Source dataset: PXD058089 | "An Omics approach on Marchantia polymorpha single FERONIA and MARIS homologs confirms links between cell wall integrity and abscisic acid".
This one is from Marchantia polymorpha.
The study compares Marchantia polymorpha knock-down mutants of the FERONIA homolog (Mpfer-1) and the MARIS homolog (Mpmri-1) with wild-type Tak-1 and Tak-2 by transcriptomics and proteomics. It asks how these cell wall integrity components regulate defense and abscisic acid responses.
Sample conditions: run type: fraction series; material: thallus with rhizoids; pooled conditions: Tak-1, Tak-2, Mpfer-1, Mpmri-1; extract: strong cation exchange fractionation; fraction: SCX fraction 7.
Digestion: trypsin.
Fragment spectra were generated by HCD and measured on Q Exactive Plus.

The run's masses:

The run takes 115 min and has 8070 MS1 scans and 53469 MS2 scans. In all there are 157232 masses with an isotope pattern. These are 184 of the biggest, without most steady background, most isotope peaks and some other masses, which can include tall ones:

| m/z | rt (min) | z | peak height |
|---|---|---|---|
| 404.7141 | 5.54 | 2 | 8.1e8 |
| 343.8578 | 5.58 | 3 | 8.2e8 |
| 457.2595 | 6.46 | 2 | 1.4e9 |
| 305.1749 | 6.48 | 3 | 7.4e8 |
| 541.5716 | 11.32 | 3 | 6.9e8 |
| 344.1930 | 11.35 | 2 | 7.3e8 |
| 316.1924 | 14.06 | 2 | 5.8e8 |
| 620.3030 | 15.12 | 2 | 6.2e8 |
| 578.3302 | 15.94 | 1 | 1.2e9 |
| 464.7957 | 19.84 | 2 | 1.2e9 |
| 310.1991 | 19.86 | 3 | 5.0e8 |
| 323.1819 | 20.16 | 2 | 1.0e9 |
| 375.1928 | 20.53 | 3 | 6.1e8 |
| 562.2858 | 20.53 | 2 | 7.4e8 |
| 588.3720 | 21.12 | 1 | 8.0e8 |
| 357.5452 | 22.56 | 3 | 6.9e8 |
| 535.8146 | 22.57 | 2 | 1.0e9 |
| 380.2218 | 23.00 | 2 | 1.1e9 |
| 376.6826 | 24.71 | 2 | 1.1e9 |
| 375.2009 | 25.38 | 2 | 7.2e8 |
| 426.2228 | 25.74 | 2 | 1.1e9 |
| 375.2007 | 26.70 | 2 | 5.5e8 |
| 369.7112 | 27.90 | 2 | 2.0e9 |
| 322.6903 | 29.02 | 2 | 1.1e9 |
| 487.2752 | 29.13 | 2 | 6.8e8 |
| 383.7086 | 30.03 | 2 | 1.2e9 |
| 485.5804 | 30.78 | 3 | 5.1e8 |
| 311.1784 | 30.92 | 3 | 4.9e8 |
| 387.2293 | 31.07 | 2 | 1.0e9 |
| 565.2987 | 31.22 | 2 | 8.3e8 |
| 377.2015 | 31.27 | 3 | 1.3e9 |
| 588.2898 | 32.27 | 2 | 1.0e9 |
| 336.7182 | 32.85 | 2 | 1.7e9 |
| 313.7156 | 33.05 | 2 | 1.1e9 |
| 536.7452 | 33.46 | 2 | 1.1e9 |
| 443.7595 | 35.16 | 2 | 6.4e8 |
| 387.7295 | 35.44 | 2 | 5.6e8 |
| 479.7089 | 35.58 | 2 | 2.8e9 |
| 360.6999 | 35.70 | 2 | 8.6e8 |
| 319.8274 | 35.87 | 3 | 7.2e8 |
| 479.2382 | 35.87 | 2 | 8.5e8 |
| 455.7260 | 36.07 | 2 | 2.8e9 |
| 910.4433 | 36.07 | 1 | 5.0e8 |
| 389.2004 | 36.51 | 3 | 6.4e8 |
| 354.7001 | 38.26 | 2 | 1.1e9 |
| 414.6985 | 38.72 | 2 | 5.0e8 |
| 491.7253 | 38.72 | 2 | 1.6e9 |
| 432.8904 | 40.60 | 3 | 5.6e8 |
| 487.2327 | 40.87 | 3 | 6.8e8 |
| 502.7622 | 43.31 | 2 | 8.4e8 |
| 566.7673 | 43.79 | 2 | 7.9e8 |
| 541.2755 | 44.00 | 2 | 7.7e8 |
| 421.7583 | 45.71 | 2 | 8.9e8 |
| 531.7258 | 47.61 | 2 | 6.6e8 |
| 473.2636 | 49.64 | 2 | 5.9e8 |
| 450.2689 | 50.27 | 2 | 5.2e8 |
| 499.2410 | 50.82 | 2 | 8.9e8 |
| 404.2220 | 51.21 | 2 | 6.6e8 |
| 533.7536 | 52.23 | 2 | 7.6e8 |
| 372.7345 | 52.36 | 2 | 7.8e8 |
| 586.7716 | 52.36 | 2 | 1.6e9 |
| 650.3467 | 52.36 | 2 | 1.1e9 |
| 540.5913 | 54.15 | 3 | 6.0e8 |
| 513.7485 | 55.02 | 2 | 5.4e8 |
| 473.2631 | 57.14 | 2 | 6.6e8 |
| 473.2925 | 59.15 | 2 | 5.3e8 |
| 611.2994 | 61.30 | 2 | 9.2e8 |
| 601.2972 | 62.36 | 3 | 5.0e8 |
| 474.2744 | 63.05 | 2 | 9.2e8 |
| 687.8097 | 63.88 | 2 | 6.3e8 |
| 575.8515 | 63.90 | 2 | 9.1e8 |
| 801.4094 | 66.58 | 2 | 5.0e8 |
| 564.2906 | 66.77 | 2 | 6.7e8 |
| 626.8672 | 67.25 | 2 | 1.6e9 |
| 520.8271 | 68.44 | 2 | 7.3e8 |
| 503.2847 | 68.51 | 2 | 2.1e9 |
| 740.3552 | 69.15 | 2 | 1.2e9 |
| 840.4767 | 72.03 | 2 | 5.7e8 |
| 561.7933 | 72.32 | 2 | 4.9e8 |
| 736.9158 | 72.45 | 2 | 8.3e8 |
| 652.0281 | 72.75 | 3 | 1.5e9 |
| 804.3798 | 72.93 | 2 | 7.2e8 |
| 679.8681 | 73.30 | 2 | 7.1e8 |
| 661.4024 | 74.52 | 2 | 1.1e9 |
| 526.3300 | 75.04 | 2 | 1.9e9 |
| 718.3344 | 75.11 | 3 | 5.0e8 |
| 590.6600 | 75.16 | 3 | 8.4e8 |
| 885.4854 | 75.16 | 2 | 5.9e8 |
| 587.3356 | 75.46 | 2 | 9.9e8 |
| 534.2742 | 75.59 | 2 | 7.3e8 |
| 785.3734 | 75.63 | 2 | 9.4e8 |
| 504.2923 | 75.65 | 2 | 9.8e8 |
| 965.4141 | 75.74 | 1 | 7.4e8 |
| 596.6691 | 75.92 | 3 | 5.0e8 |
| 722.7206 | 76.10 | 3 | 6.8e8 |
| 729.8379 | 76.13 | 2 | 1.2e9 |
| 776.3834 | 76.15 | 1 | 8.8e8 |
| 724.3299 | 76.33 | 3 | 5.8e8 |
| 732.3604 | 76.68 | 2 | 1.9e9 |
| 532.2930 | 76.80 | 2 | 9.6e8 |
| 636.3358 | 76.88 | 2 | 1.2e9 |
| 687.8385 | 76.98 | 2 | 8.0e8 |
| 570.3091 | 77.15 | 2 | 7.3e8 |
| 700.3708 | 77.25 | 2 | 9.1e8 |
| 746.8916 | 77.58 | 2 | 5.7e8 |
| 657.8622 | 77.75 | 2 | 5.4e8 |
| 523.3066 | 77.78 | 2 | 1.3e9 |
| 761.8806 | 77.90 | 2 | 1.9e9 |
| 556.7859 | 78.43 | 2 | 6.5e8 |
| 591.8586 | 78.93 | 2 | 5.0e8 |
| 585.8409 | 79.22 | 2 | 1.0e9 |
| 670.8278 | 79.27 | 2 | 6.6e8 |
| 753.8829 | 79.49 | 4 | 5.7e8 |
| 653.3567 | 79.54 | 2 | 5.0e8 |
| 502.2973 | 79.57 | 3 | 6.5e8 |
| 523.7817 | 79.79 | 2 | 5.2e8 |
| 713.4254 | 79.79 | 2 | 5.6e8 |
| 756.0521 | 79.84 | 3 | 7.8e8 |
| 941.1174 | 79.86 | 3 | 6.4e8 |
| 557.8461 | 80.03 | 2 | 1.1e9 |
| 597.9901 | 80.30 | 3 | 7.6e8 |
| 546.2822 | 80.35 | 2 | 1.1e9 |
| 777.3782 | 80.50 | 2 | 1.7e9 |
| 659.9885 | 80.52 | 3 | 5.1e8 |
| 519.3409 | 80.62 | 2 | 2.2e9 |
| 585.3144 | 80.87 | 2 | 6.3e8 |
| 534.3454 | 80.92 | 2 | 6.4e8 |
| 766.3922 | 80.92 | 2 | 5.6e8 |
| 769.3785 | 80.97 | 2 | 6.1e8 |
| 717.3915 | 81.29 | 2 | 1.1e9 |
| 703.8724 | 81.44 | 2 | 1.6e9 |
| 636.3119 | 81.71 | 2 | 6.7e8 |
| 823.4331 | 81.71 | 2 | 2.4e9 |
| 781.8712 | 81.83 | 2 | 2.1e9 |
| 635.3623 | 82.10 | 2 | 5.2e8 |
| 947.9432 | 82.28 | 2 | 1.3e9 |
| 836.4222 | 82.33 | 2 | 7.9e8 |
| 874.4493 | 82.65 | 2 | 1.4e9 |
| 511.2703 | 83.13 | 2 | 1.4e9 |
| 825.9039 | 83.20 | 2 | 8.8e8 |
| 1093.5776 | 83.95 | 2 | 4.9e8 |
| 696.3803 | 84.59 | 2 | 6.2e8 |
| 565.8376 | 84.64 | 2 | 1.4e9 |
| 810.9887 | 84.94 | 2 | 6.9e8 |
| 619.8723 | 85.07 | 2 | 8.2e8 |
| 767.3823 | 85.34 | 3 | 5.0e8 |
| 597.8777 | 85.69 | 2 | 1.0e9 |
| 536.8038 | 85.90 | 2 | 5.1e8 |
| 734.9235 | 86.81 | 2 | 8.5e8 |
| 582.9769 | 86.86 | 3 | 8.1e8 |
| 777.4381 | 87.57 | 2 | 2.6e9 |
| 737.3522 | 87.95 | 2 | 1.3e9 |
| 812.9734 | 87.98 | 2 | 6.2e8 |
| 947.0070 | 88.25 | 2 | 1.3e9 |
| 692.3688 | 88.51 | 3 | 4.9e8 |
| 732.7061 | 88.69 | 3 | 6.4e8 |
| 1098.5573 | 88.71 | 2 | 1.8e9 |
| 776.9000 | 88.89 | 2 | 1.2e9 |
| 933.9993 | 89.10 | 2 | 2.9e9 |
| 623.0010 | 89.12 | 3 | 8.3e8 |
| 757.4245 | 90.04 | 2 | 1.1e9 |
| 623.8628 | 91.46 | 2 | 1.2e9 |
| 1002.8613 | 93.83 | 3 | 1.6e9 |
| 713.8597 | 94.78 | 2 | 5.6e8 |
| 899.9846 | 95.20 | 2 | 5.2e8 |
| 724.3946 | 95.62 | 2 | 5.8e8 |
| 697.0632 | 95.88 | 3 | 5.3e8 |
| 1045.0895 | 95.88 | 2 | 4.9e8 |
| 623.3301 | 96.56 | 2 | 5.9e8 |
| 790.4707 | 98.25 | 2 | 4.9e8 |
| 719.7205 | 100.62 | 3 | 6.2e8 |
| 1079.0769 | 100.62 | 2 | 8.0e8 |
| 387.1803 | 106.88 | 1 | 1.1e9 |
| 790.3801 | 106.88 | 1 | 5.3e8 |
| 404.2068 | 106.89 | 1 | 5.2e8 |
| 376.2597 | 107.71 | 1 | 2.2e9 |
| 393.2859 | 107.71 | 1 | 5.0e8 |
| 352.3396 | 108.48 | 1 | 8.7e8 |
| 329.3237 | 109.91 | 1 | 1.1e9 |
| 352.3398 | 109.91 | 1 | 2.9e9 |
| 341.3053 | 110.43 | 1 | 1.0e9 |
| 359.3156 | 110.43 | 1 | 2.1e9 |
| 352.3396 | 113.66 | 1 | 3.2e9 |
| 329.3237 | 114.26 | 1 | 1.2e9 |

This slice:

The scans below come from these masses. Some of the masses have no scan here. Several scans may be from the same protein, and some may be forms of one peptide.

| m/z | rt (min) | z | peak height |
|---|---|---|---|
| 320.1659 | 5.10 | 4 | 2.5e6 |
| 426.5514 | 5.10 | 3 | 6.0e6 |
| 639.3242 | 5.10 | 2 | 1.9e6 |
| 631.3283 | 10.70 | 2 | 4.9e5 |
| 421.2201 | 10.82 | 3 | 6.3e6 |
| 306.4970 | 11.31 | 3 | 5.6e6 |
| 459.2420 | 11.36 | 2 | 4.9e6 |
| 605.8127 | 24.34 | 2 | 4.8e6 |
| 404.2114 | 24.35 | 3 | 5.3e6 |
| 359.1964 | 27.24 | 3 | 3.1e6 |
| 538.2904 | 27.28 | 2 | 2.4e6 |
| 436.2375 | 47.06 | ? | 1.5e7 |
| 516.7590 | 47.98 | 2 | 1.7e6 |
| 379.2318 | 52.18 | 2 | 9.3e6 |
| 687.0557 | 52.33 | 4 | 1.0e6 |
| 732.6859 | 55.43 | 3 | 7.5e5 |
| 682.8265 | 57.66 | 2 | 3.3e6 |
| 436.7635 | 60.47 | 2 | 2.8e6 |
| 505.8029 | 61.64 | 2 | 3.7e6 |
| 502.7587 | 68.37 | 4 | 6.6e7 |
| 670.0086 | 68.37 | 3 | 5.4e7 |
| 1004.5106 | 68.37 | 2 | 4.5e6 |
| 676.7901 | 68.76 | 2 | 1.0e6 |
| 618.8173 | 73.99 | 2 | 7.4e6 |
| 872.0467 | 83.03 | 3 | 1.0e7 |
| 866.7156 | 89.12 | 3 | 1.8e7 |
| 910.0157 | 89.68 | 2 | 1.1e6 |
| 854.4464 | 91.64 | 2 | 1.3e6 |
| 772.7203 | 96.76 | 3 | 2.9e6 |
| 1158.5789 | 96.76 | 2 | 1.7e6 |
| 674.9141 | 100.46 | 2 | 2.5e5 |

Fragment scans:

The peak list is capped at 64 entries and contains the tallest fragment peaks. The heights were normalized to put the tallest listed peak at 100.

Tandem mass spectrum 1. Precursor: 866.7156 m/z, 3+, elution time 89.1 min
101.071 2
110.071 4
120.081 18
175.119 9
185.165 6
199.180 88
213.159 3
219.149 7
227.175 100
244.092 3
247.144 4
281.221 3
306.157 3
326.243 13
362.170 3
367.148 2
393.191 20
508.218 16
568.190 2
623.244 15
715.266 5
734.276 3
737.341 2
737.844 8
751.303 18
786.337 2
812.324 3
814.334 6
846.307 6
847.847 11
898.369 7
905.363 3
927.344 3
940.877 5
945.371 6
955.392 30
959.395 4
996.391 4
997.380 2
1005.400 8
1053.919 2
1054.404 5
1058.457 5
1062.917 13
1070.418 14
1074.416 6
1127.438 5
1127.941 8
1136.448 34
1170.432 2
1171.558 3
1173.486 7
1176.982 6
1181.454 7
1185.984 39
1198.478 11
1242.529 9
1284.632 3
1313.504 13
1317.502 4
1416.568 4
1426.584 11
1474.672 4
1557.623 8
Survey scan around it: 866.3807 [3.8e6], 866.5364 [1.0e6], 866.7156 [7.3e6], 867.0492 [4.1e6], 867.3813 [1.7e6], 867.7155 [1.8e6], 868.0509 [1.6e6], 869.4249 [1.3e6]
Suggested sequence: ILVFDEADHMLDQDGFQDDSMR via the M+1 peak 99%
Source protein: RNA helicase (AXG93_1923s1700, A0A176VDJ7)
Marked peaks:
immonium Q: 101.071
immonium H: 110.071
immonium F: 120.081
y1: 175.119
LV-CO internal: 185.165
a2: 199.180
LV internal: 213.159
VF-CO internal: 219.149
b2: 227.175
DQ internal: 244.092
VF internal: 247.144
y2: 306.157
b3: 326.243
VFD internal: 362.170
y6-H2O^2: 367.148
y3: 393.191
y4: 508.218
y5: 623.244
y6-NH3: 734.276
y6: 751.303
y14^2: 847.847
y7: 898.369
y15^2: 905.363
y16^2: 940.877
y8: 955.392
y17-H2O^2: 996.391
y17^2: 1005.400
y18-NH3^2: 1054.404
y18^2: 1062.917
y9: 1070.418
y19-H2O^2: 1127.438
y19-NH3^2: 1127.941
y19^2: 1136.448
y20-H2O^2: 1176.982
y10-NH3: 1181.454
y20^2: 1185.984
y10: 1198.478
y21^2: 1242.529
b11: 1284.632
y11: 1313.504
y12: 1426.584
y13: 1557.623

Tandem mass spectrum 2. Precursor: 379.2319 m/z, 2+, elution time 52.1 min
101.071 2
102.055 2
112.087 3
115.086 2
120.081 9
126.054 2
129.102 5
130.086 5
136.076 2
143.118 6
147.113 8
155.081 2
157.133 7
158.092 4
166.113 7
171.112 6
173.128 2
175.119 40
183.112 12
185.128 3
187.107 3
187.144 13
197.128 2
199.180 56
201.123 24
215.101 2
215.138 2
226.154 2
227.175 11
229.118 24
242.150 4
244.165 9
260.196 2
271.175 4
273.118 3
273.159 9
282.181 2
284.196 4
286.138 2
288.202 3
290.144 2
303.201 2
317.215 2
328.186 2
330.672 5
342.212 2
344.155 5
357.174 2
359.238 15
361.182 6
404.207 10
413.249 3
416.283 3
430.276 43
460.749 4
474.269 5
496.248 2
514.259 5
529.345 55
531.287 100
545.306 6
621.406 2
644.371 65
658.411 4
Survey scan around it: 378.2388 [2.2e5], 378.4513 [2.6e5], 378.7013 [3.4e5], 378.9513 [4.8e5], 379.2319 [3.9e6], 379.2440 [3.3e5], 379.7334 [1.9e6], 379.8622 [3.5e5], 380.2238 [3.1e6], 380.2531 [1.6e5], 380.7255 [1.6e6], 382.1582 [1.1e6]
Suggested sequence: LDVAALR 50%; or IDVAALR 50%
The I/L forms fit the peaks equally well.
Source protein: Spatacsin C-terminal domain-containing protein (Mp_4g01220, A0AAF6B538)
Marked peaks (first sequence):
immonium R-NH3: 112.087
VA-CO internal: 143.118
AL-CO internal: 157.133
y1-NH3: 158.092
VA internal: 171.112
y1: 175.119
AL internal: 185.128
DV-CO internal: 187.107
a2: 201.123
DV internal: 215.101
b2: 229.118
VAA internal: 242.150
y2-NH3: 271.175
DVA internal: 286.138
y2: 288.202
b3: 328.186
y3-NH3: 342.212
DVAA internal: 357.174
y3: 359.238
y4-NH3: 413.249
y4: 430.276
y5: 529.345
y6: 644.371

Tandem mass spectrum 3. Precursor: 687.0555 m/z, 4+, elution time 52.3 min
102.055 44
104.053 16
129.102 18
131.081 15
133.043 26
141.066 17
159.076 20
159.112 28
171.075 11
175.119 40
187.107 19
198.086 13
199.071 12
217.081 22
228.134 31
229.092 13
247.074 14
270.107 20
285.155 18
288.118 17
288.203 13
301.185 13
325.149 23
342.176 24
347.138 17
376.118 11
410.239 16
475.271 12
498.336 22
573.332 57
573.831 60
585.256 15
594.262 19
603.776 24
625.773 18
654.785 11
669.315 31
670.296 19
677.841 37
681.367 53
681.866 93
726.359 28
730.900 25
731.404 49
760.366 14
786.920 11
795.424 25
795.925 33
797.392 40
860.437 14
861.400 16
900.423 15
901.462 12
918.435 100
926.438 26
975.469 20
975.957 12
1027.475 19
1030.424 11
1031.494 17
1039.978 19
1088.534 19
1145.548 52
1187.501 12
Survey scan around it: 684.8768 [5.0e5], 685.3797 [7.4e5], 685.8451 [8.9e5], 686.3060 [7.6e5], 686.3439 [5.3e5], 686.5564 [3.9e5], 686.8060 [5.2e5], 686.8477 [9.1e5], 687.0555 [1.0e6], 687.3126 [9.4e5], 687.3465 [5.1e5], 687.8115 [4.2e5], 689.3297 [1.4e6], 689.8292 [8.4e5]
Suggested sequence: ASEMDMEDDEEVSEPVHARPVNQK via the M+3 peak 85%
Source protein: Spatacsin C-terminal domain-containing protein (Mp_4g01220, A0AAF6B538)
Marked peaks:
immonium E: 102.055
immonium M: 104.053
y1-H2O: 129.102
a2: 131.081
b2-H2O: 141.066
b2: 159.076
b3-H2O: 270.107
b3: 288.118
y8^2: 475.271
y10^2: 573.332
y10^2 iso1: 573.831
y12^2: 681.367
y12^2 iso1: 681.866
y13^2: 730.900
y13^2 iso1: 731.404
y14^2: 795.424
y14^2 iso1: 795.925

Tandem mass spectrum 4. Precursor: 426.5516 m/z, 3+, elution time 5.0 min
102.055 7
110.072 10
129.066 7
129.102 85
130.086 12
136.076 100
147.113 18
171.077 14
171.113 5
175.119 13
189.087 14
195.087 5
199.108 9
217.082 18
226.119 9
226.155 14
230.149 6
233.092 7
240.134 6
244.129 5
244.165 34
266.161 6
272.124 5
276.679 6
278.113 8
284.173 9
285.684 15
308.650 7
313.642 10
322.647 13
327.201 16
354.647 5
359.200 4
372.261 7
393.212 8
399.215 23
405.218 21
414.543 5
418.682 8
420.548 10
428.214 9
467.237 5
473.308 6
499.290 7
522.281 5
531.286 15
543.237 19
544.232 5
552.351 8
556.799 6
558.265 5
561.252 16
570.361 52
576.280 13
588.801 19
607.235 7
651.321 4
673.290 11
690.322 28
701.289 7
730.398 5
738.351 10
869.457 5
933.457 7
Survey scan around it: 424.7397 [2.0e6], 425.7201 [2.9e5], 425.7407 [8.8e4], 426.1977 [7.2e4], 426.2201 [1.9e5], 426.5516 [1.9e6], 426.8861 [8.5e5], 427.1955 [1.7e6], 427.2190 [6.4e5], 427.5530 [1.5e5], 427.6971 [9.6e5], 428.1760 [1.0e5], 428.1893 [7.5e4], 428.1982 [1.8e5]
Suggested sequence: TDKSEM[+15.9949]PTKPK 99%
Source protein: RNA helicase (AXG93_1923s1700, A0A176VDJ7)
Marked peaks:
immonium E: 102.055
y1-H2O: 129.102
y1-NH3: 130.086
y1: 147.113
a2: 189.087
b2: 217.082
y2-H2O: 226.155
y2: 244.165
b5-H2O^2: 272.124
y5-H2O^2: 276.679
y5^2: 285.684
y6-CH4SO^2: 327.201
b6^2: 354.647
y6^2: 359.200
y3: 372.261
prec-CH4SO^3: 405.218
prec-H2O^3: 420.548
y8^2: 467.237
y4: 473.308
y9-CH4SO^2: 499.290
y9-H2O^2: 522.281
y9^2: 531.286
b5-H2O: 543.237
y5-H2O: 552.351
y10-CH4SO^2: 556.799
b5: 561.252
y5: 570.361
y10^2: 588.801

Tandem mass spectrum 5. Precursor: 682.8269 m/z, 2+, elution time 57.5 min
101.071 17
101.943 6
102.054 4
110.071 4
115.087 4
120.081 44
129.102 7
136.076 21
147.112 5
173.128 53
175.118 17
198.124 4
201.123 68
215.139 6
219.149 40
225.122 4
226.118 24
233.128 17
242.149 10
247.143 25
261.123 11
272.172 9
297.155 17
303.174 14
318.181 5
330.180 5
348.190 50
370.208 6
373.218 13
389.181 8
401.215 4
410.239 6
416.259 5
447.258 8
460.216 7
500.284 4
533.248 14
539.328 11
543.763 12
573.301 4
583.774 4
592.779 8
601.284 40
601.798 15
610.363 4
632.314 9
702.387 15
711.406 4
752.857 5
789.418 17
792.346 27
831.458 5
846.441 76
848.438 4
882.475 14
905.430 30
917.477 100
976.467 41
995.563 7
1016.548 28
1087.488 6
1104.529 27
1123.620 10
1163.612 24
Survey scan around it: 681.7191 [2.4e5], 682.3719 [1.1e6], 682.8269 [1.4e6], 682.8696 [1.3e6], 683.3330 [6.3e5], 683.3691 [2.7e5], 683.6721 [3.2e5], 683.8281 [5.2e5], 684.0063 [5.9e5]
Suggested sequence: YPQALC[+57.0215]VC[+57.0215]PTR 99%
Source protein: RNA helicase (AXG93_1923s1700, A0A176VDJ7)
Marked peaks:
immonium Q: 101.071
immonium Y: 136.076
y1: 175.118
a2: 233.128
b2: 261.123
PQA internal: 297.155
y3: 373.218
b3: 389.181
PQAL internal: 410.239
b4: 460.216
y4: 533.248
y9-H2O^2: 543.763
b5: 573.301
y10-NH3^2: 592.779
y5: 632.314
y6: 792.346
y7: 905.430
y8: 976.467
y9: 1104.529
Probably mixed in: TVFVAGSTGQIGAR (2+, m/z 682.37): b2 201.123, y3 303.174, b3 348.190, y4 416.259, b4 447.258, y7 702.387, y8 789.418, y9 846.441, y10 917.477, y11 1016.548, y12 1163.612

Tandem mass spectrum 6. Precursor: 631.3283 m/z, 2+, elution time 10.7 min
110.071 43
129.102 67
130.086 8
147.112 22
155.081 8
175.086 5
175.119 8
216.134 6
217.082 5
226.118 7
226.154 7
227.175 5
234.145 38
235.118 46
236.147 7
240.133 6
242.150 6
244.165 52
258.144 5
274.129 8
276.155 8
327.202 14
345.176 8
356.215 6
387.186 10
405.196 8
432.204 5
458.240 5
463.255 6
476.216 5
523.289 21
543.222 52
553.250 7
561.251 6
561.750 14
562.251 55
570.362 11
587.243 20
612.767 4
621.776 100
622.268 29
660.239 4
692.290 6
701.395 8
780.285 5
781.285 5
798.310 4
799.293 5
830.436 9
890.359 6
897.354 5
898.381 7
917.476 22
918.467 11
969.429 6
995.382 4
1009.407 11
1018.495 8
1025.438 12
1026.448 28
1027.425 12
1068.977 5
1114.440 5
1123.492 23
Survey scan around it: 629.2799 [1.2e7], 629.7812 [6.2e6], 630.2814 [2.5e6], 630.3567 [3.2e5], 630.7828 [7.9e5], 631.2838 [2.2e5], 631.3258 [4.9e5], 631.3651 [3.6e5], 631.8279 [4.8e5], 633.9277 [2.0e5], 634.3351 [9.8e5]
Relative to scan 4, this peptide measures about 15.99 Da lighter. The peaks in common include that scan's b2, b5, y1, y2 and y5. Moved by the same mass, divided by the ion's charge: scan 4's y9^2 to 523.289.
Suggested sequence: TDKSEMPTKPK 99%
Source protein: RNA helicase (AXG93_1923s1700, A0A176VDJ7)
Marked peaks:
y1-H2O: 129.102
y1-NH3: 130.086
y1: 147.112
b2: 217.082
y2-H2O: 226.154
y2: 244.165
b3: 345.176
b4: 432.204
y9^2: 523.289
b5: 561.251
y5: 570.362
b6: 692.290
y6: 701.395
y7: 830.436
y8: 917.476
b9: 1018.495

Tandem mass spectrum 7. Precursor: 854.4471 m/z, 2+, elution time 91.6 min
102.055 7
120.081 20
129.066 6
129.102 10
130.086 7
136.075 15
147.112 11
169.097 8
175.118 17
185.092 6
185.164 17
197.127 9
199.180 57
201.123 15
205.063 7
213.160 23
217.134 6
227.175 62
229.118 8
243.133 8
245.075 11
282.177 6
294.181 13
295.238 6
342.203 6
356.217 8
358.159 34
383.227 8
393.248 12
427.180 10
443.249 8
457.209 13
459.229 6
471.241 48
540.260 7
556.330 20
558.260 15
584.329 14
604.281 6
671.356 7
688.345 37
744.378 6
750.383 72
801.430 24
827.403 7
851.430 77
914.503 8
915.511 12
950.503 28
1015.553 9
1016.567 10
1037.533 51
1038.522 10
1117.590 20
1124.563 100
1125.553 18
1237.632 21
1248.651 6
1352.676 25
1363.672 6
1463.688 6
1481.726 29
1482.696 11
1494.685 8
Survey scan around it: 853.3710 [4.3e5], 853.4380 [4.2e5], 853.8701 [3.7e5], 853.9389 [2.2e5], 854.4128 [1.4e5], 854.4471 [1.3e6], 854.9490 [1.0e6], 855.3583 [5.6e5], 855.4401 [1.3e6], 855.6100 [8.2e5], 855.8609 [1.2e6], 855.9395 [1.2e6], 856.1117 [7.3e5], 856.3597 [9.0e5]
Suggested sequence: LLEDLSSVTPMEVFK 99%
Source protein: Spatacsin C-terminal domain-containing protein (Mp_4g01220, A0AAF6B538)
Marked peaks:
immonium E: 102.055
immonium F: 120.081
y1-H2O: 129.102
y1-NH3: 130.086
y1: 147.112
a2: 199.180
LS internal: 201.123
b2: 227.175
DL internal: 229.118
LE internal: 243.133
ED internal: 245.075
y2: 294.181
b3: 356.217
LED internal: 358.159
y3: 393.248
a4: 443.249
PMEV internal: 457.209
b4: 471.241
a5: 556.330
b5: 584.329
PMEVF internal: 604.281
b6: 671.356
y6: 750.383
y7: 851.430
y8: 950.503
y9: 1037.533
y10: 1124.563
y11: 1237.632
y12: 1352.676
y13-H2O: 1463.688
y13: 1481.726

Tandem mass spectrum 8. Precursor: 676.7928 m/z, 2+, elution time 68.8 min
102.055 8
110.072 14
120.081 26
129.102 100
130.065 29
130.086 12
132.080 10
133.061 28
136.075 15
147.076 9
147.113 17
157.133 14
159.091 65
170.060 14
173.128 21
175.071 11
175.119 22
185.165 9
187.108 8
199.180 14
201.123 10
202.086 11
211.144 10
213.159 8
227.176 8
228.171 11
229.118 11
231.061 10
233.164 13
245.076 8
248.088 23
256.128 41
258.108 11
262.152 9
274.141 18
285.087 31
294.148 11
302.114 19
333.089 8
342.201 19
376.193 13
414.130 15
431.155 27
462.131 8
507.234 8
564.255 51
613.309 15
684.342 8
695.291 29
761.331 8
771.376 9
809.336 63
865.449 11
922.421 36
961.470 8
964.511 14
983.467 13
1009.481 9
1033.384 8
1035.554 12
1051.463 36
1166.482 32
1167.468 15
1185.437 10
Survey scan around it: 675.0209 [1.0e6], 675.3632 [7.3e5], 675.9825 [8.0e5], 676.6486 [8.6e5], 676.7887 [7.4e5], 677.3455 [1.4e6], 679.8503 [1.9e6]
Suggested sequence: WDELNMGMNSR 99%
Source protein: Spatacsin C-terminal domain-containing protein (Mp_4g01220, A0AAF6B538)
Marked peaks:
immonium E: 102.055
immonium W: 159.091
y1: 175.119
y2: 262.152
b2: 302.114
y3: 376.193
b3: 431.155
y4: 507.234
y5: 564.255
y6: 695.291
y7: 809.336
y8: 922.421
y9: 1051.463
y10: 1166.482

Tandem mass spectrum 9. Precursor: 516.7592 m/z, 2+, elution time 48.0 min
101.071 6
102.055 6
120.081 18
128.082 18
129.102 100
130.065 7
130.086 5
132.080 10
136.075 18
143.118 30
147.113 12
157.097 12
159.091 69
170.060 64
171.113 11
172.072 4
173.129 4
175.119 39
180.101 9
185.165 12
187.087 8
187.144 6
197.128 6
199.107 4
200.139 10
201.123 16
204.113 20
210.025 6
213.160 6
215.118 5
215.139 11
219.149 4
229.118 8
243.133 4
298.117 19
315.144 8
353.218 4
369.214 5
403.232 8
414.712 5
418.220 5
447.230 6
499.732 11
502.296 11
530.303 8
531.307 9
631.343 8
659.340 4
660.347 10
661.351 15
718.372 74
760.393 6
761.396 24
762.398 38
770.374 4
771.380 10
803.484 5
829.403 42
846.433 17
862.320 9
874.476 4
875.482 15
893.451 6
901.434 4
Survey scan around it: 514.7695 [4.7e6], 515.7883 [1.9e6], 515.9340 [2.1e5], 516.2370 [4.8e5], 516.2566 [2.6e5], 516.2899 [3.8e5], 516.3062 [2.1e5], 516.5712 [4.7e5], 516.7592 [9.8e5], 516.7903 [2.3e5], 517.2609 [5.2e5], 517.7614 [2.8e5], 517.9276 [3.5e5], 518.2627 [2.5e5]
Suggested sequence: WQSEVLDR 99%
Source protein: Spatacsin C-terminal domain-containing protein (Mp_4g01220, A0AAF6B538)
Marked peaks:
immonium Q: 101.071
immonium E: 102.055
immonium W: 159.091
y1: 175.119
b2-NH3: 298.117
b2: 315.144
y3: 403.232
y7-H2O^2: 414.712
y4: 502.296
y5: 631.343
y6: 718.372
y7-NH3: 829.403
y7: 846.433

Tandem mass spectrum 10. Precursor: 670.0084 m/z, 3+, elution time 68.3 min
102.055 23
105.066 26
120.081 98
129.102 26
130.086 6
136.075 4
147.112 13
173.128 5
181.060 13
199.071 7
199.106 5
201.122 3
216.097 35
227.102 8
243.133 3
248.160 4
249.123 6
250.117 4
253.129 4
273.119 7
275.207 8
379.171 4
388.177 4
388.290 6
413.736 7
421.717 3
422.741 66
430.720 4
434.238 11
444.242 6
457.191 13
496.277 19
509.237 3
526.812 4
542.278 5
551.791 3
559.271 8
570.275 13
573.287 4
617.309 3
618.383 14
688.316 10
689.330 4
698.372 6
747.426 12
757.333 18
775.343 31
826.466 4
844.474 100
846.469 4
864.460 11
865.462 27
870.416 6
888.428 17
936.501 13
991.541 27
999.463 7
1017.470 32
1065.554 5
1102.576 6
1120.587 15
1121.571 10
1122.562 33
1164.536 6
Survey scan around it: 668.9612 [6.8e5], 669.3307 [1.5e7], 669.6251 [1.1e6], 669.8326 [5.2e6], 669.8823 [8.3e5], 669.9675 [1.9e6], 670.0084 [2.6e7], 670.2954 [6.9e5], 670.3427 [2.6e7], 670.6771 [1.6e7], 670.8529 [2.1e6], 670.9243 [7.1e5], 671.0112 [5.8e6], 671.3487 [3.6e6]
Suggested sequence: SDKLDESIEFPETEIKK 99%
Source protein: RNA helicase (AXG93_1923s1700, A0A176VDJ7)
Marked peaks:
immonium E: 102.055
immonium F: 120.081
y1-H2O: 129.102
y1-NH3: 130.086
y1: 147.112
SI-CO internal: 173.128
PE-CO internal: 199.106
SI internal: 201.122
PE internal: 227.102
IE internal: 243.133
y2: 275.207
b7-H2O^2: 379.171
b7^2: 388.177
y3: 388.290
y7-H2O^2: 413.736
y7^2: 422.741
b4: 444.242
PETE internal: 457.191
y8^2: 496.277
b9^2: 509.237
y9-H2O^2: 551.791
b5: 559.271
PETEI internal: 570.275
y5: 618.383
b6: 688.316
PETEIK internal: 698.372
y6: 747.426
b7-H2O: 757.333
b7: 775.343
y7-H2O: 826.466
y7: 844.474
b8-H2O: 870.416
b8: 888.428
y8: 991.541
b9-H2O: 999.463
b9: 1017.470
y9-H2O: 1102.576
y9: 1120.587
b10: 1164.536

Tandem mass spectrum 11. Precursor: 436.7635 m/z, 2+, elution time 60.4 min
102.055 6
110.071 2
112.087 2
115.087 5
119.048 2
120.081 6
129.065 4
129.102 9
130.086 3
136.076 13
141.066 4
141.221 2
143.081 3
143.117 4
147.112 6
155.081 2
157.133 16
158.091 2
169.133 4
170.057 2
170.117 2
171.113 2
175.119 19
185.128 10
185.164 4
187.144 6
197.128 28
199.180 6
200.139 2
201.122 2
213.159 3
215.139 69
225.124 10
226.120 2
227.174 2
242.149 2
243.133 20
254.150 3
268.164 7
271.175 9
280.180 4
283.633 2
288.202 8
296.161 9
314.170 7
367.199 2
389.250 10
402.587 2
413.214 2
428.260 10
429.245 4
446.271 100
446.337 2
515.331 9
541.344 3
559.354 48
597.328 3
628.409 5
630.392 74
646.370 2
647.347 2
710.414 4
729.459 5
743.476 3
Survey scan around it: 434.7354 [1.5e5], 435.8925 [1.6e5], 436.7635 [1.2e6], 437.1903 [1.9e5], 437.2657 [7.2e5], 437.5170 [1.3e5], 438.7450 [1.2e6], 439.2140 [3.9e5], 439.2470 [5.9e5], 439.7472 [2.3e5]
Suggested sequence: ELALGTLR 99%
Source protein: Spatacsin C-terminal domain-containing protein (Mp_4g01220, A0AAF6B538)
Marked peaks:
a1: 102.055
immonium R-NH3: 112.087
LG-CO internal: 143.117
LA-CO internal: 157.133
y1-NH3: 158.091
LG internal: 171.113
y1: 175.119
LA internal: 185.128
a2: 215.139
b2-H2O: 225.124
ALG internal: 242.149
b2: 243.133
y2-NH3: 271.175
y5^2: 280.180
y2: 288.202
b3-H2O: 296.161
b3: 314.170
y3: 389.250
y4-H2O: 428.260
y4-NH3: 429.245
y4: 446.271
y5-H2O: 541.344
y5: 559.354
y6: 630.392
y7: 743.476

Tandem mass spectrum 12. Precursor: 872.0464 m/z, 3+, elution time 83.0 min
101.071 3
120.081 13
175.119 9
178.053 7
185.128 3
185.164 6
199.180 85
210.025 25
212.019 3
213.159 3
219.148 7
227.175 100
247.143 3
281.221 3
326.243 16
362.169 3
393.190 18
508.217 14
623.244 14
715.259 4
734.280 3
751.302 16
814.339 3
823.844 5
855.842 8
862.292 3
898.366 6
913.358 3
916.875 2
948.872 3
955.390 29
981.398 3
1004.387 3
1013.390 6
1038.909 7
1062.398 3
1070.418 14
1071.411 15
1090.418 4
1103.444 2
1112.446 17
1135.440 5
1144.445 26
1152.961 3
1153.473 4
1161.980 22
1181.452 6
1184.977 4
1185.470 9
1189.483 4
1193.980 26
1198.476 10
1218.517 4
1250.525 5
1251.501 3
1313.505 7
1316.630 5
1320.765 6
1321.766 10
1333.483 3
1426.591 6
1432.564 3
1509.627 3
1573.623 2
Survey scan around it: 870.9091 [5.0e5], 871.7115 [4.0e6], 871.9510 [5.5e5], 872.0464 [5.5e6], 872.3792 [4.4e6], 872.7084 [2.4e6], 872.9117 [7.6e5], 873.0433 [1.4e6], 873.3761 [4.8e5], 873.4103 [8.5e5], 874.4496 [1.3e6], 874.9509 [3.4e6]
Suggested sequence: ILVFDEADHM[+15.9949]LDQDGFQDDSMR via the M+1 peak 98%
Source protein: RNA helicase (AXG93_1923s1700, A0A176VDJ7)
Marked peaks:
immonium Q: 101.071
immonium F: 120.081
y1: 175.119
LV-CO internal: 185.164
a2: 199.180
LV internal: 213.159
VF-CO internal: 219.148
b2: 227.175
VF internal: 247.143
b3: 326.243
VFD internal: 362.169
y3: 393.190
y4: 508.217
y5: 623.244
y6-NH3: 734.280
y6: 751.302
y14-CH4SO^2: 823.844
y14^2: 855.842
y7: 898.366
y15^2: 913.358
y16-CH4SO^2: 916.875
y16^2: 948.872
y8: 955.390
y17-CH4SO^2: 981.398
y17-H2O^2: 1004.387
y17^2: 1013.390
y18-NH3^2: 1062.398
y9: 1070.418
y19-CH4SO^2: 1112.446
y19-H2O^2: 1135.440
y19^2: 1144.445
y20-CH4SO^2: 1161.980
y10-NH3: 1181.452
y20-H2O^2: 1184.977
y20-NH3^2: 1185.470
y20^2: 1193.980
y10: 1198.476
y21-CH4SO^2: 1218.517
y21^2: 1250.525
y11: 1313.505
y12: 1426.591
y13-CH4SO: 1509.627
y13: 1573.623

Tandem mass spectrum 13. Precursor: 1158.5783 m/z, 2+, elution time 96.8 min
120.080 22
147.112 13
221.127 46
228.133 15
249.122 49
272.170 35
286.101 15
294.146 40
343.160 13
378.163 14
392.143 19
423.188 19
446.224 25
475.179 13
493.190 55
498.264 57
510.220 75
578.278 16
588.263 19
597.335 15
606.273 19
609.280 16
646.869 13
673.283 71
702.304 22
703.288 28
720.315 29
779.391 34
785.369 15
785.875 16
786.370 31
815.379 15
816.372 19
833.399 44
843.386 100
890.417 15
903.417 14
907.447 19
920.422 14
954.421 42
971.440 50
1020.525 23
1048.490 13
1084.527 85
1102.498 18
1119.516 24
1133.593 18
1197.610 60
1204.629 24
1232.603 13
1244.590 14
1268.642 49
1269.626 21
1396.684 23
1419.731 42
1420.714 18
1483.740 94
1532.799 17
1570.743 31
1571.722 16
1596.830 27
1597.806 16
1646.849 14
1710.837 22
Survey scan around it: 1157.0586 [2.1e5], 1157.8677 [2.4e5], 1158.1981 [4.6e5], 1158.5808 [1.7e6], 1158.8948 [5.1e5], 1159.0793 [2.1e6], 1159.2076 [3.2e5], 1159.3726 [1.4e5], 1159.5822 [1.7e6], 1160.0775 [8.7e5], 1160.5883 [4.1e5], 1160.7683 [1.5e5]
Suggested sequence: TFEDLNLSQALLQGLYSEM[+15.9949]K 99%
Source protein: RNA helicase (AXG93_1923s1700, A0A176VDJ7)
Marked peaks:
immonium F: 120.080
y1: 147.112
a2: 221.127
LN internal: 228.133
b2: 249.122
y2: 294.146
DLN internal: 343.160
b3: 378.163
FED internal: 392.143
y3: 423.188
y4-CH4SO: 446.224
b4-H2O: 475.179
b4: 493.190
y4: 510.220
a5: 578.278
b5-H2O: 588.263
b5: 606.273
y5-CH4SO: 609.280
y5: 673.283
b6-H2O: 702.304
b6-NH3: 703.288
b6: 720.315
y7-CH4SO: 779.391
y6: 786.370
b7-NH3: 816.372
b7: 833.399
y7: 843.386
y8-CH4SO: 907.447
b8: 920.422
y8-NH3: 954.421
y8: 971.440
y9-CH4SO: 1020.525
b9: 1048.490
y9: 1084.527
b10-NH3: 1102.498
b10: 1119.516
y10: 1197.610
b11: 1232.603
y11: 1268.642
y13-CH4SO: 1419.731
y13: 1483.740
y14: 1596.830

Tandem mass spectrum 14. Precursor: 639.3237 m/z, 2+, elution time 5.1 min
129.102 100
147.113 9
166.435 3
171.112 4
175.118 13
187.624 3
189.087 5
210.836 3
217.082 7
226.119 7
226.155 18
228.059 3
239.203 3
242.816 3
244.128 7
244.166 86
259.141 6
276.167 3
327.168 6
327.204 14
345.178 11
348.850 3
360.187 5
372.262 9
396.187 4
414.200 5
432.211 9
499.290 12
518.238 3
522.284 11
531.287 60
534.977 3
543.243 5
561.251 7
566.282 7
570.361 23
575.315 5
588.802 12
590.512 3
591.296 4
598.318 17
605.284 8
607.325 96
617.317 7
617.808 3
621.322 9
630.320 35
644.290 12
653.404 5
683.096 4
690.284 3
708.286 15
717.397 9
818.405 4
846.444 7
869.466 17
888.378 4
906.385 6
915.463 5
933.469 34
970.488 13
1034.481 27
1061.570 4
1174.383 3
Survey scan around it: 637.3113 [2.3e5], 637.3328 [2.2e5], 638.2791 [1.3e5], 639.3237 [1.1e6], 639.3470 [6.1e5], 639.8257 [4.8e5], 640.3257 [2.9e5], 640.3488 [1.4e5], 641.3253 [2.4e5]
Same neutral mass as scan 4, at another charge and at about the same time. The peaks in common include scan 4's b2, b5, y1, y2, y3, y5, y9^2 and y10^2.
Suggested sequence: TDKSEM[+15.9949]PTKPK 99%
Source protein: RNA helicase (AXG93_1923s1700, A0A176VDJ7)
Marked peaks:
y1-H2O: 129.102
y1: 147.113
a2: 189.087
b2: 217.082
y2-H2O: 226.155
DK internal: 244.128
y2: 244.166
b3-H2O: 327.168
PTK internal: 327.204
b3: 345.178
y3: 372.262
b4-H2O: 414.200
b4: 432.211
y9-CH4SO^2: 499.290
y9-H2O^2: 522.284
y9^2: 531.287
b5-H2O: 543.243
b5: 561.251
y5: 570.361
y10^2: 588.802
prec-CH4SO^2: 607.325
prec-H2O^2: 630.320
b6-CH4SO: 644.290
b6-H2O: 690.284
b6: 708.286
y6: 717.397
y7: 846.444
b8-H2O: 888.378
b8: 906.385
y8-H2O: 915.463
y8: 933.469
b9-CH4SO: 970.488
b9: 1034.481
y9: 1061.570

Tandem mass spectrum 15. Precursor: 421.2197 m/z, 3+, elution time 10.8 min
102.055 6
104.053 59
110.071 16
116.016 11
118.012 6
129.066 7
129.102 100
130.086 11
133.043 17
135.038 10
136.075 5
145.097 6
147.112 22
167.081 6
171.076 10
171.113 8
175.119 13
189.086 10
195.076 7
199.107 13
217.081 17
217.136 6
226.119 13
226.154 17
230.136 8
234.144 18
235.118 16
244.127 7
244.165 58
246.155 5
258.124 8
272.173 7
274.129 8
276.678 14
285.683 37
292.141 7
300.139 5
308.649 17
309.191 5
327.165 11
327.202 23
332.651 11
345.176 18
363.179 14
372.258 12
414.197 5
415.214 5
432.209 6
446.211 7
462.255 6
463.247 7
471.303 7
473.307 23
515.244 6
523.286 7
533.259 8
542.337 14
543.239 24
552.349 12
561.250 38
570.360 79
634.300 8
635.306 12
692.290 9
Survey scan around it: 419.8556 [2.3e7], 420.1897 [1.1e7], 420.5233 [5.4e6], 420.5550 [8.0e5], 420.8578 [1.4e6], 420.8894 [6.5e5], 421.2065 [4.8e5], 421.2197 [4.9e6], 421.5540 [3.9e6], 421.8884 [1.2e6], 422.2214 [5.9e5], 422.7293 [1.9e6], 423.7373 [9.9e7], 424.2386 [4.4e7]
Same neutral mass as scan 6, in a different charge state and at about the same time. Shared peaks include scan 6's b3, b4, b5, b6, y1, y2, y5 and y9^2.
Suggested sequence: TDKSEMPTKPK 99%
Source protein: RNA helicase (AXG93_1923s1700, A0A176VDJ7)
Marked peaks:
immonium E: 102.055
immonium M: 104.053
y1-H2O: 129.102
y1-NH3: 130.086
y1: 147.112
PT-CO internal: 171.113
a2: 189.086
PT internal: 199.107
b2: 217.081
y2-H2O: 226.154
DK internal: 244.127
y2: 244.165
y5-H2O^2: 276.678
y5^2: 285.683
PTK-H2O internal: 309.191
b3-H2O: 327.165
PTK internal: 327.202
b3: 345.176
y3: 372.258
b4-H2O: 414.197
prec-H2O^3: 415.214
b4: 432.209
y4: 473.307
y9^2: 523.286
a5: 533.259
b5-H2O: 543.239
y5-H2O: 552.349
b5: 561.250
y5: 570.360
b6: 692.290
Probably mixed in: HPGATC[+57.0215]GDVESK (3+, m/z 419.86): y2 234.144, b2 235.118, b3 292.141, b4 363.179, y4 462.255, y6 634.300

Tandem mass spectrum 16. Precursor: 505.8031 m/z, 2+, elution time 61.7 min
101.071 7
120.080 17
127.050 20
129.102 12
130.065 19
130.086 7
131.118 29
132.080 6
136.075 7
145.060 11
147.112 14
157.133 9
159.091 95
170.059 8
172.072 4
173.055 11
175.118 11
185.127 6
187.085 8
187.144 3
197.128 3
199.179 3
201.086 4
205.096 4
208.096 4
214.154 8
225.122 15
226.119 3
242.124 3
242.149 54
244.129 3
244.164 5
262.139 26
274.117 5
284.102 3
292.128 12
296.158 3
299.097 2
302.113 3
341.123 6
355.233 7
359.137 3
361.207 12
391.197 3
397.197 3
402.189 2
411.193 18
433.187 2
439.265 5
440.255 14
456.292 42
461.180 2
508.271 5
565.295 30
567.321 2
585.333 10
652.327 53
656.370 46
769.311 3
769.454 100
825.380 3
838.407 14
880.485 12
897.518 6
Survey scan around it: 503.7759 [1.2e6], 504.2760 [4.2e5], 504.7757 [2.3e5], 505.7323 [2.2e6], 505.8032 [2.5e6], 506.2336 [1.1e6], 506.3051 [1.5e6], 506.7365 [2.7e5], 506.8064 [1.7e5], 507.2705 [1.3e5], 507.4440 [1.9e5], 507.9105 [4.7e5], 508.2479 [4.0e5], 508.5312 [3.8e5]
Suggested sequence: IQLAEPALR 99%
Source protein: Spatacsin C-terminal domain-containing protein (Mp_4g01220, A0AAF6B538)
Marked peaks:
immonium Q: 101.071
y1: 175.118
a2: 214.154
b2-NH3: 225.122
b2: 242.149
b3: 355.233
y4-NH3: 439.265
y8-H2O^2: 440.255
y4: 456.292
y5-H2O: 567.321
y5: 585.333
y6: 656.370
y7: 769.454
y8-NH3: 880.485
y8: 897.518
Probably mixed in: GDWSGFVDK (2+, m/z 505.74): y1 147.112, b2 173.055, y2 262.139, b3 359.137, y3 361.207, y5 565.295, y6 652.327, y7 838.407

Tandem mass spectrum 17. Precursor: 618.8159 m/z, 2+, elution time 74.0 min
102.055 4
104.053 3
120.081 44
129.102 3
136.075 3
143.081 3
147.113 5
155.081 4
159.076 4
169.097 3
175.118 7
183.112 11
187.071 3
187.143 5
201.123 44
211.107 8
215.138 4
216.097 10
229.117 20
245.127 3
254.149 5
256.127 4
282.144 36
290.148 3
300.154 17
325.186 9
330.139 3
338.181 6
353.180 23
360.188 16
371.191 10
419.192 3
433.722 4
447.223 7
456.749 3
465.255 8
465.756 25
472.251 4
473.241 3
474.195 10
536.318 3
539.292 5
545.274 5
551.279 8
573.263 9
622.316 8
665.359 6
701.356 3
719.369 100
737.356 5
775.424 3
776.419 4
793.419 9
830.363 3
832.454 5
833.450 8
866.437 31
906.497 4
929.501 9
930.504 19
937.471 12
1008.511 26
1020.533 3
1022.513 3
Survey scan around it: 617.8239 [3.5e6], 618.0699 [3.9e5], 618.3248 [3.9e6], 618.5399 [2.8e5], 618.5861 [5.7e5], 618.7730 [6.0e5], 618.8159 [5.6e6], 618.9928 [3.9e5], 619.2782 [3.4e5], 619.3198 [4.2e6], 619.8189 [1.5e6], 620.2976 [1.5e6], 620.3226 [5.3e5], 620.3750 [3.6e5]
Suggested sequence: no reliable match

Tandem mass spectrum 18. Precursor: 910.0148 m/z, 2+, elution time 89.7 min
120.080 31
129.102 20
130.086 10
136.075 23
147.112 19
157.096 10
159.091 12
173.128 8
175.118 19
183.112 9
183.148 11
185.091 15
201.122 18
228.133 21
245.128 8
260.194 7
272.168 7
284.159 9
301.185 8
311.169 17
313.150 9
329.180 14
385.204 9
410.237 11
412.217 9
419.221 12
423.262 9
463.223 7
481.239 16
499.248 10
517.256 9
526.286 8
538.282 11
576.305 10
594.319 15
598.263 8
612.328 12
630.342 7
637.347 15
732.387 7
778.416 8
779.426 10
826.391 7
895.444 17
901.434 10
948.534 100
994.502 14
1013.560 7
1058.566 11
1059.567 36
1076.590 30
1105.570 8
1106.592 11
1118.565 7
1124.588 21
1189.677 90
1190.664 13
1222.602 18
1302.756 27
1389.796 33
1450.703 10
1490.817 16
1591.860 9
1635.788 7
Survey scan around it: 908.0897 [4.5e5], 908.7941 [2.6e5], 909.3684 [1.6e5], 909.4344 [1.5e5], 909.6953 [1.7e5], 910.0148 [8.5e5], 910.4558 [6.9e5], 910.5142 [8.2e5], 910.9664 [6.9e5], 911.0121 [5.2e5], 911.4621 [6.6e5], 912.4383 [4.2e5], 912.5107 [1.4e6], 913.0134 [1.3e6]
Suggested sequence: GAVTTSIIQPTIVDYLK 99%
Source protein: Spatacsin C-terminal domain-containing protein (Mp_4g01220, A0AAF6B538)
Marked peaks:
y1-H2O: 129.102
y1-NH3: 130.086
immonium Y: 136.075
y1: 147.112
VT-CO internal: 173.128
VT-H2O internal: 183.112
VT internal: 201.122
b3: 228.133
y2: 260.194
a4: 301.185
b4-H2O: 311.169
b4: 329.180
b5-H2O: 412.217
y3: 423.262
b6-H2O: 499.248
b6: 517.256
PTIVD internal: 526.286
y4: 538.282
b7-H2O: 612.328
b7: 630.342
y5: 637.347
y8: 948.534
y9-NH3: 1059.567
y9: 1076.590
y10: 1189.677
y11: 1302.756
y12: 1389.796
Probably mixed in: SPGQDIEVVYEAISQGK (2+, m/z 910.46): b2 185.091, y4 419.221, y7 732.387, b8 826.391, y8 895.444

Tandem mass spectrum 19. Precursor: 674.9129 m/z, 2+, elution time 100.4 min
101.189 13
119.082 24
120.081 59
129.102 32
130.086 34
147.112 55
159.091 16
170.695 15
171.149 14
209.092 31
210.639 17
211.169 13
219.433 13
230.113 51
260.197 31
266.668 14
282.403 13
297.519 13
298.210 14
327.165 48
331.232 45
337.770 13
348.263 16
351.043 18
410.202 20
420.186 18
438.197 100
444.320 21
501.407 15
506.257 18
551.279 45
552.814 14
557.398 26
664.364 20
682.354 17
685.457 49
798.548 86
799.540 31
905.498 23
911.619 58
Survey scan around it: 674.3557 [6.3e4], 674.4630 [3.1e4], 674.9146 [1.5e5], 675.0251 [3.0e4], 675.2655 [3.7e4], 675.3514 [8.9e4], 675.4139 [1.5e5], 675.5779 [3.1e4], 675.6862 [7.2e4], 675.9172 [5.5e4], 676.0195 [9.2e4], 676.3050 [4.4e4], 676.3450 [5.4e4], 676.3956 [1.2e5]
Suggested sequence: [-17.0265]-QPTQLLQLLALK 99%
Source protein: Spatacsin C-terminal domain-containing protein (Mp_4g01220, A0AAF6B538)
Marked peaks:
y1-H2O: 129.102
y1-NH3: 130.086
y1: 147.112
b2: 209.092
TQ internal: 230.113
y2: 260.197
LLA internal: 298.210
PTQ internal: 327.165
y3: 331.232
a4: 410.202
b4-H2O: 420.186
b4: 438.197
y4: 444.320
b5: 551.279
y5: 557.398
b6: 664.364
y6: 685.457
y7: 798.548
b8: 905.498
y8: 911.619

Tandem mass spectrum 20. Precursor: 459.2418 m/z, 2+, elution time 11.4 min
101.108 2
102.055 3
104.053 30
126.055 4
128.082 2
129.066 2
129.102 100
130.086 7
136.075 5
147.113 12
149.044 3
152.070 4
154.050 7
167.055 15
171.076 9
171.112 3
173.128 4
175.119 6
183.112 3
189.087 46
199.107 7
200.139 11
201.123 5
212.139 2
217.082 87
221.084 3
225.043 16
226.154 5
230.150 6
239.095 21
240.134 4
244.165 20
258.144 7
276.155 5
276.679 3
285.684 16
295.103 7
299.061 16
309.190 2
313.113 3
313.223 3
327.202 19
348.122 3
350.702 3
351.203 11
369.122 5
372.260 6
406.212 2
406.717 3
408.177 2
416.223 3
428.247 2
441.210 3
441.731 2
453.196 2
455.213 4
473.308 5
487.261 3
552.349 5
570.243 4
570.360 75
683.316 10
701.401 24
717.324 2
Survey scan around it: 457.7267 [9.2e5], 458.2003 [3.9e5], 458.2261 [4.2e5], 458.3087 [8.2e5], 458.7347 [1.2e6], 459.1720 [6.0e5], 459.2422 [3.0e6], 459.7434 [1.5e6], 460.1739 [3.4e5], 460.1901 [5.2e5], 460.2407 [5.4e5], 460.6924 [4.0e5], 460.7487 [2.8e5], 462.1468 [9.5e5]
Compared with scan 15, this peptide measures about 344.17 Da lighter. Recurring here: that scan's y1, y2, y3, y4, y5 and y5^2. Moved by the same mass, divided by the ion's charge: that scan's b5 to 217.082 (b2 here), b6 to 348.122 (b3 here), y9^2 to 351.203 (y6^2 here).
Suggested sequence: SEMPTKPK 99%
Source protein: RNA helicase (AXG93_1923s1700, A0A176VDJ7)
Marked peaks:
immonium K: 101.108
immonium E: 102.055
immonium M: 104.053
y1-H2O: 129.102
y1-NH3: 130.086
y1: 147.113
PT-CO internal: 171.112
a2: 189.087
PT internal: 199.107
TK-H2O internal: 212.139
b2: 217.082
y2-H2O: 226.154
TK internal: 230.150
y2: 244.165
y5-H2O^2: 276.679
y5^2: 285.684
PTK-H2O internal: 309.190
PTK internal: 327.202
b3: 348.122
y6^2: 351.203
y3: 372.260
y7-H2O^2: 406.717
y4: 473.308
y5-H2O: 552.349
y5: 570.360
y6: 701.401

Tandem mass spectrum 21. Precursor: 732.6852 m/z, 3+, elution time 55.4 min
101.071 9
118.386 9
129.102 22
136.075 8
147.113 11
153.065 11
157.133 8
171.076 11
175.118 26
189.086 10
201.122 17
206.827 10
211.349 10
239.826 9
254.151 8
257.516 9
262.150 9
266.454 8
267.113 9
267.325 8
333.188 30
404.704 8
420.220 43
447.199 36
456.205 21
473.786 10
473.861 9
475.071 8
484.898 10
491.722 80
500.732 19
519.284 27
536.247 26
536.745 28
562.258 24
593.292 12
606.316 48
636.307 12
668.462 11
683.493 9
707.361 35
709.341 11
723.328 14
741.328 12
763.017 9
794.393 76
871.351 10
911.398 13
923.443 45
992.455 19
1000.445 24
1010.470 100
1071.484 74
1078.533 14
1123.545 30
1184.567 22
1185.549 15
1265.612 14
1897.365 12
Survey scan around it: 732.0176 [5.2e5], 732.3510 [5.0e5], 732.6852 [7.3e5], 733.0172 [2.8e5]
Suggested sequence: HTGITC[+57.0215]ASTAAISESTSVSASR via the M+2 peak 99%
Source protein: RNA helicase (AXG93_1923s1700, A0A176VDJ7)
Marked peaks:
ST-H2O internal: 171.076
y1: 175.118
ST internal: 189.086
IS internal: 201.122
y2: 262.150
y3: 333.188
y4: 420.220
b9-H2O^2: 456.205
b10-H2O^2: 491.722
b10^2: 500.732
y5: 519.284
b11^2: 536.247
b11^2 iso1: 536.745
y6: 606.316
b13^2: 636.307
y7: 707.361
b7-H2O: 723.328
b7: 741.328
y8: 794.393
b9-H2O: 911.398
y9: 923.443
y10-H2O: 992.455
b10: 1000.445
y10: 1010.470
b11: 1071.484
y11: 1123.545
b12: 1184.567
y13: 1265.612

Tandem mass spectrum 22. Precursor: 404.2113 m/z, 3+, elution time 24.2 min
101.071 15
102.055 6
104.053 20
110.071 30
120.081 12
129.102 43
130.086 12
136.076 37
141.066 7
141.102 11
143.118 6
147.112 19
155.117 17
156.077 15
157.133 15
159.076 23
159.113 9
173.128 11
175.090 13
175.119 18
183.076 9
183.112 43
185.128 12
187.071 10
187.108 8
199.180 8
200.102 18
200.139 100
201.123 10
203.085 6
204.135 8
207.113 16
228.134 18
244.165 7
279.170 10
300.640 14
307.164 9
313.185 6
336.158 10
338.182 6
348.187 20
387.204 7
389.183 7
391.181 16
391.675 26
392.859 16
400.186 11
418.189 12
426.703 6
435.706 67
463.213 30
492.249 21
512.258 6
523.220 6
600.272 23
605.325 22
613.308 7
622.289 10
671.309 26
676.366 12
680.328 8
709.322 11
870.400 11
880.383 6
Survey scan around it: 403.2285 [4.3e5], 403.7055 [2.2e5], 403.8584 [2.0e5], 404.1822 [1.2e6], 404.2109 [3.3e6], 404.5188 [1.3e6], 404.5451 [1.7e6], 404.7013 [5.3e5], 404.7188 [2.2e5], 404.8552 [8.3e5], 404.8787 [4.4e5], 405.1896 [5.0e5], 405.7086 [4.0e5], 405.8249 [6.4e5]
Suggested sequence: NLIAQAHN[+0.9840]GSGK 99%
Source protein: RNA helicase (AXG93_1923s1700, A0A176VDJ7)
Marked peaks:
immonium Q: 101.071
immonium H: 110.071
y1-H2O: 129.102
y1-NH3: 130.086
y1: 147.112
IA-CO internal: 157.133
IA internal: 185.128
y2-NH3: 187.108
AQ internal: 200.102
a2: 200.139
y2: 204.135
b2: 228.134
y6^2: 300.640
IAQ internal: 313.185
y7^2: 336.158
y4: 348.187
y8-H2O^2: 391.181
y8-NH3^2: 391.675
y8^2: 400.186
y9-H2O^2: 426.703
y9^2: 435.706
y5: 463.213
y10^2: 492.249
y6: 600.272
y7: 671.309
y9: 870.400

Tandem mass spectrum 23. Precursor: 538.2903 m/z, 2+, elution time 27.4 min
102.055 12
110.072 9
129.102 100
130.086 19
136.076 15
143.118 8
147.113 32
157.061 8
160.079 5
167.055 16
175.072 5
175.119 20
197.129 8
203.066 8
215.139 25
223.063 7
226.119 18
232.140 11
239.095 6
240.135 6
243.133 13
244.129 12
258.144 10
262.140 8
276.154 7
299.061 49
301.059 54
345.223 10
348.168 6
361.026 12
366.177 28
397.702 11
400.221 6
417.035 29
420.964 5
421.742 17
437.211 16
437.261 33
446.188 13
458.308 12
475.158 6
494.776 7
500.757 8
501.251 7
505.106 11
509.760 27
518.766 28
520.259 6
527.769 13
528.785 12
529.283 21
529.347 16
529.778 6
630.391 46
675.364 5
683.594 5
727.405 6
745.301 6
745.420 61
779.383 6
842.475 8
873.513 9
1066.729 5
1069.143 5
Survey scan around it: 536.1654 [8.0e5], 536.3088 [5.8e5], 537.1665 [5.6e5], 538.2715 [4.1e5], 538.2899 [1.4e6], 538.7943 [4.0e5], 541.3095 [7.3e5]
Suggested sequence: SDKDTAILGR 99%
Source protein: Spatacsin C-terminal domain-containing protein (Mp_4g01220, A0AAF6B538)
Marked peaks:
a2: 175.072
y1: 175.119
b2: 203.066
y2: 232.140
y3: 345.223
y8^2: 437.261
b4: 446.188
y4: 458.308
y9^2: 494.776
prec-H2O^2: 529.283
y5: 529.347
prec-NH3^2: 529.778
y6: 630.391
y7-H2O: 727.405
y7: 745.420
y8: 873.513

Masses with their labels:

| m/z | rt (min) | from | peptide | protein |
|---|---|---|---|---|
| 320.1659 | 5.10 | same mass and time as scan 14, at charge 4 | TDKSEM[+15.9949]PTKPK | RNA helicase (A0A176VDJ7) |
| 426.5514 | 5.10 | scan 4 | TDKSEM[+15.9949]PTKPK | RNA helicase (A0A176VDJ7) |
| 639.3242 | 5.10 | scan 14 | TDKSEM[+15.9949]PTKPK | RNA helicase (A0A176VDJ7) |
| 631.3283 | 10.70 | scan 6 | TDKSEMPTKPK | RNA helicase (A0A176VDJ7) |
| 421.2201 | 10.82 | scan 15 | TDKSEMPTKPK | RNA helicase (A0A176VDJ7) |
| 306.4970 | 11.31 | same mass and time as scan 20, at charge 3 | SEMPTKPK | RNA helicase (A0A176VDJ7) |
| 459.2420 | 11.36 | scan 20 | SEMPTKPK | RNA helicase (A0A176VDJ7) |
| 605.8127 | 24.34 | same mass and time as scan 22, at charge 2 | NLIAQAHN[+0.9840]GSGK | RNA helicase (A0A176VDJ7) |
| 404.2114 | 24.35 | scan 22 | NLIAQAHN[+0.9840]GSGK | RNA helicase (A0A176VDJ7) |
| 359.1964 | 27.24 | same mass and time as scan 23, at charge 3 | SDKDTAILGR | Spatacsin C-terminal domain-containing protein (A0AAF6B538) |
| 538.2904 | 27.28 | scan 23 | SDKDTAILGR | Spatacsin C-terminal domain-containing protein (A0AAF6B538) |
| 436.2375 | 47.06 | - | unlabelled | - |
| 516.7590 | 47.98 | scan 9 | WQSEVLDR | Spatacsin C-terminal domain-containing protein (A0AAF6B538) |
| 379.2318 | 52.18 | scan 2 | LDVAALR (I or L uncertain) | Spatacsin C-terminal domain-containing protein (A0AAF6B538) |
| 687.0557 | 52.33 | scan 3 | ASEMDMEDDEEVSEPVHARPVNQK via the M+3 peak | Spatacsin C-terminal domain-containing protein (A0AAF6B538) |
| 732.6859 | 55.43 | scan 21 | HTGITC[+57.0215]ASTAAISESTSVSASR via the M+2 peak | RNA helicase (A0A176VDJ7) |
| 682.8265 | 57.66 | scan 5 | YPQALC[+57.0215]VC[+57.0215]PTR | RNA helicase (A0A176VDJ7) |
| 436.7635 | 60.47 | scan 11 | ELALGTLR | Spatacsin C-terminal domain-containing protein (A0AAF6B538) |
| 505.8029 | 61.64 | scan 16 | IQLAEPALR | Spatacsin C-terminal domain-containing protein (A0AAF6B538) |
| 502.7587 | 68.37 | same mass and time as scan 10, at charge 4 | SDKLDESIEFPETEIKK | RNA helicase (A0A176VDJ7) |
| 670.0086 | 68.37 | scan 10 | SDKLDESIEFPETEIKK | RNA helicase (A0A176VDJ7) |
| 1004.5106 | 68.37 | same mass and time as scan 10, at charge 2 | SDKLDESIEFPETEIKK | RNA helicase (A0A176VDJ7) |
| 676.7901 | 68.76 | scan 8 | WDELNMGMNSR | Spatacsin C-terminal domain-containing protein (A0AAF6B538) |
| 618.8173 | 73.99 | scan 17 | unlabelled | - |
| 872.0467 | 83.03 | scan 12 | ILVFDEADHM[+15.9949]LDQDGFQDDSMR via the M+1 peak | RNA helicase (A0A176VDJ7) |
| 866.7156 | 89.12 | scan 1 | ILVFDEADHMLDQDGFQDDSMR via the M+1 peak | RNA helicase (A0A176VDJ7) |
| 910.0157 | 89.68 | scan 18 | GAVTTSIIQPTIVDYLK | Spatacsin C-terminal domain-containing protein (A0AAF6B538) |
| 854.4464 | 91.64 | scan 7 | LLEDLSSVTPMEVFK | Spatacsin C-terminal domain-containing protein (A0AAF6B538) |
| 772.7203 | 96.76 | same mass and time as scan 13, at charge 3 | TFEDLNLSQALLQGLYSEM[+15.9949]K | RNA helicase (A0A176VDJ7) |
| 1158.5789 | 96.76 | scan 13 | TFEDLNLSQALLQGLYSEM[+15.9949]K | RNA helicase (A0A176VDJ7) |
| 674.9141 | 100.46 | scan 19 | [-17.0265]-QPTQLLQLLALK | Spatacsin C-terminal domain-containing protein (A0AAF6B538) |

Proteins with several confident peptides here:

- Scans 1, 4, 5, 6, 10, 12, 13, 14, 15, 20, 21 and 22: 8 peptides of RNA helicase (AXG93_1923s1700, A0A176VDJ7). These scans cover residues 69-79, 116-132, 145-164, 186-197, 215-225, 241-262 and 295-316 of its 548 residues.
- Scans 2, 3, 7, 8, 9, 11, 16, 18, 19 and 23: 10 peptides of Spatacsin C-terminal domain-containing protein (Mp_4g01220, A0AAF6B538). These scans cover residues 486-509, 739-748, 943-953, 960-967, 1340-1347, 2049-2055, 2584-2592, 2953-2969, 2973-2987 and 3026-3037 of its 3496 residues.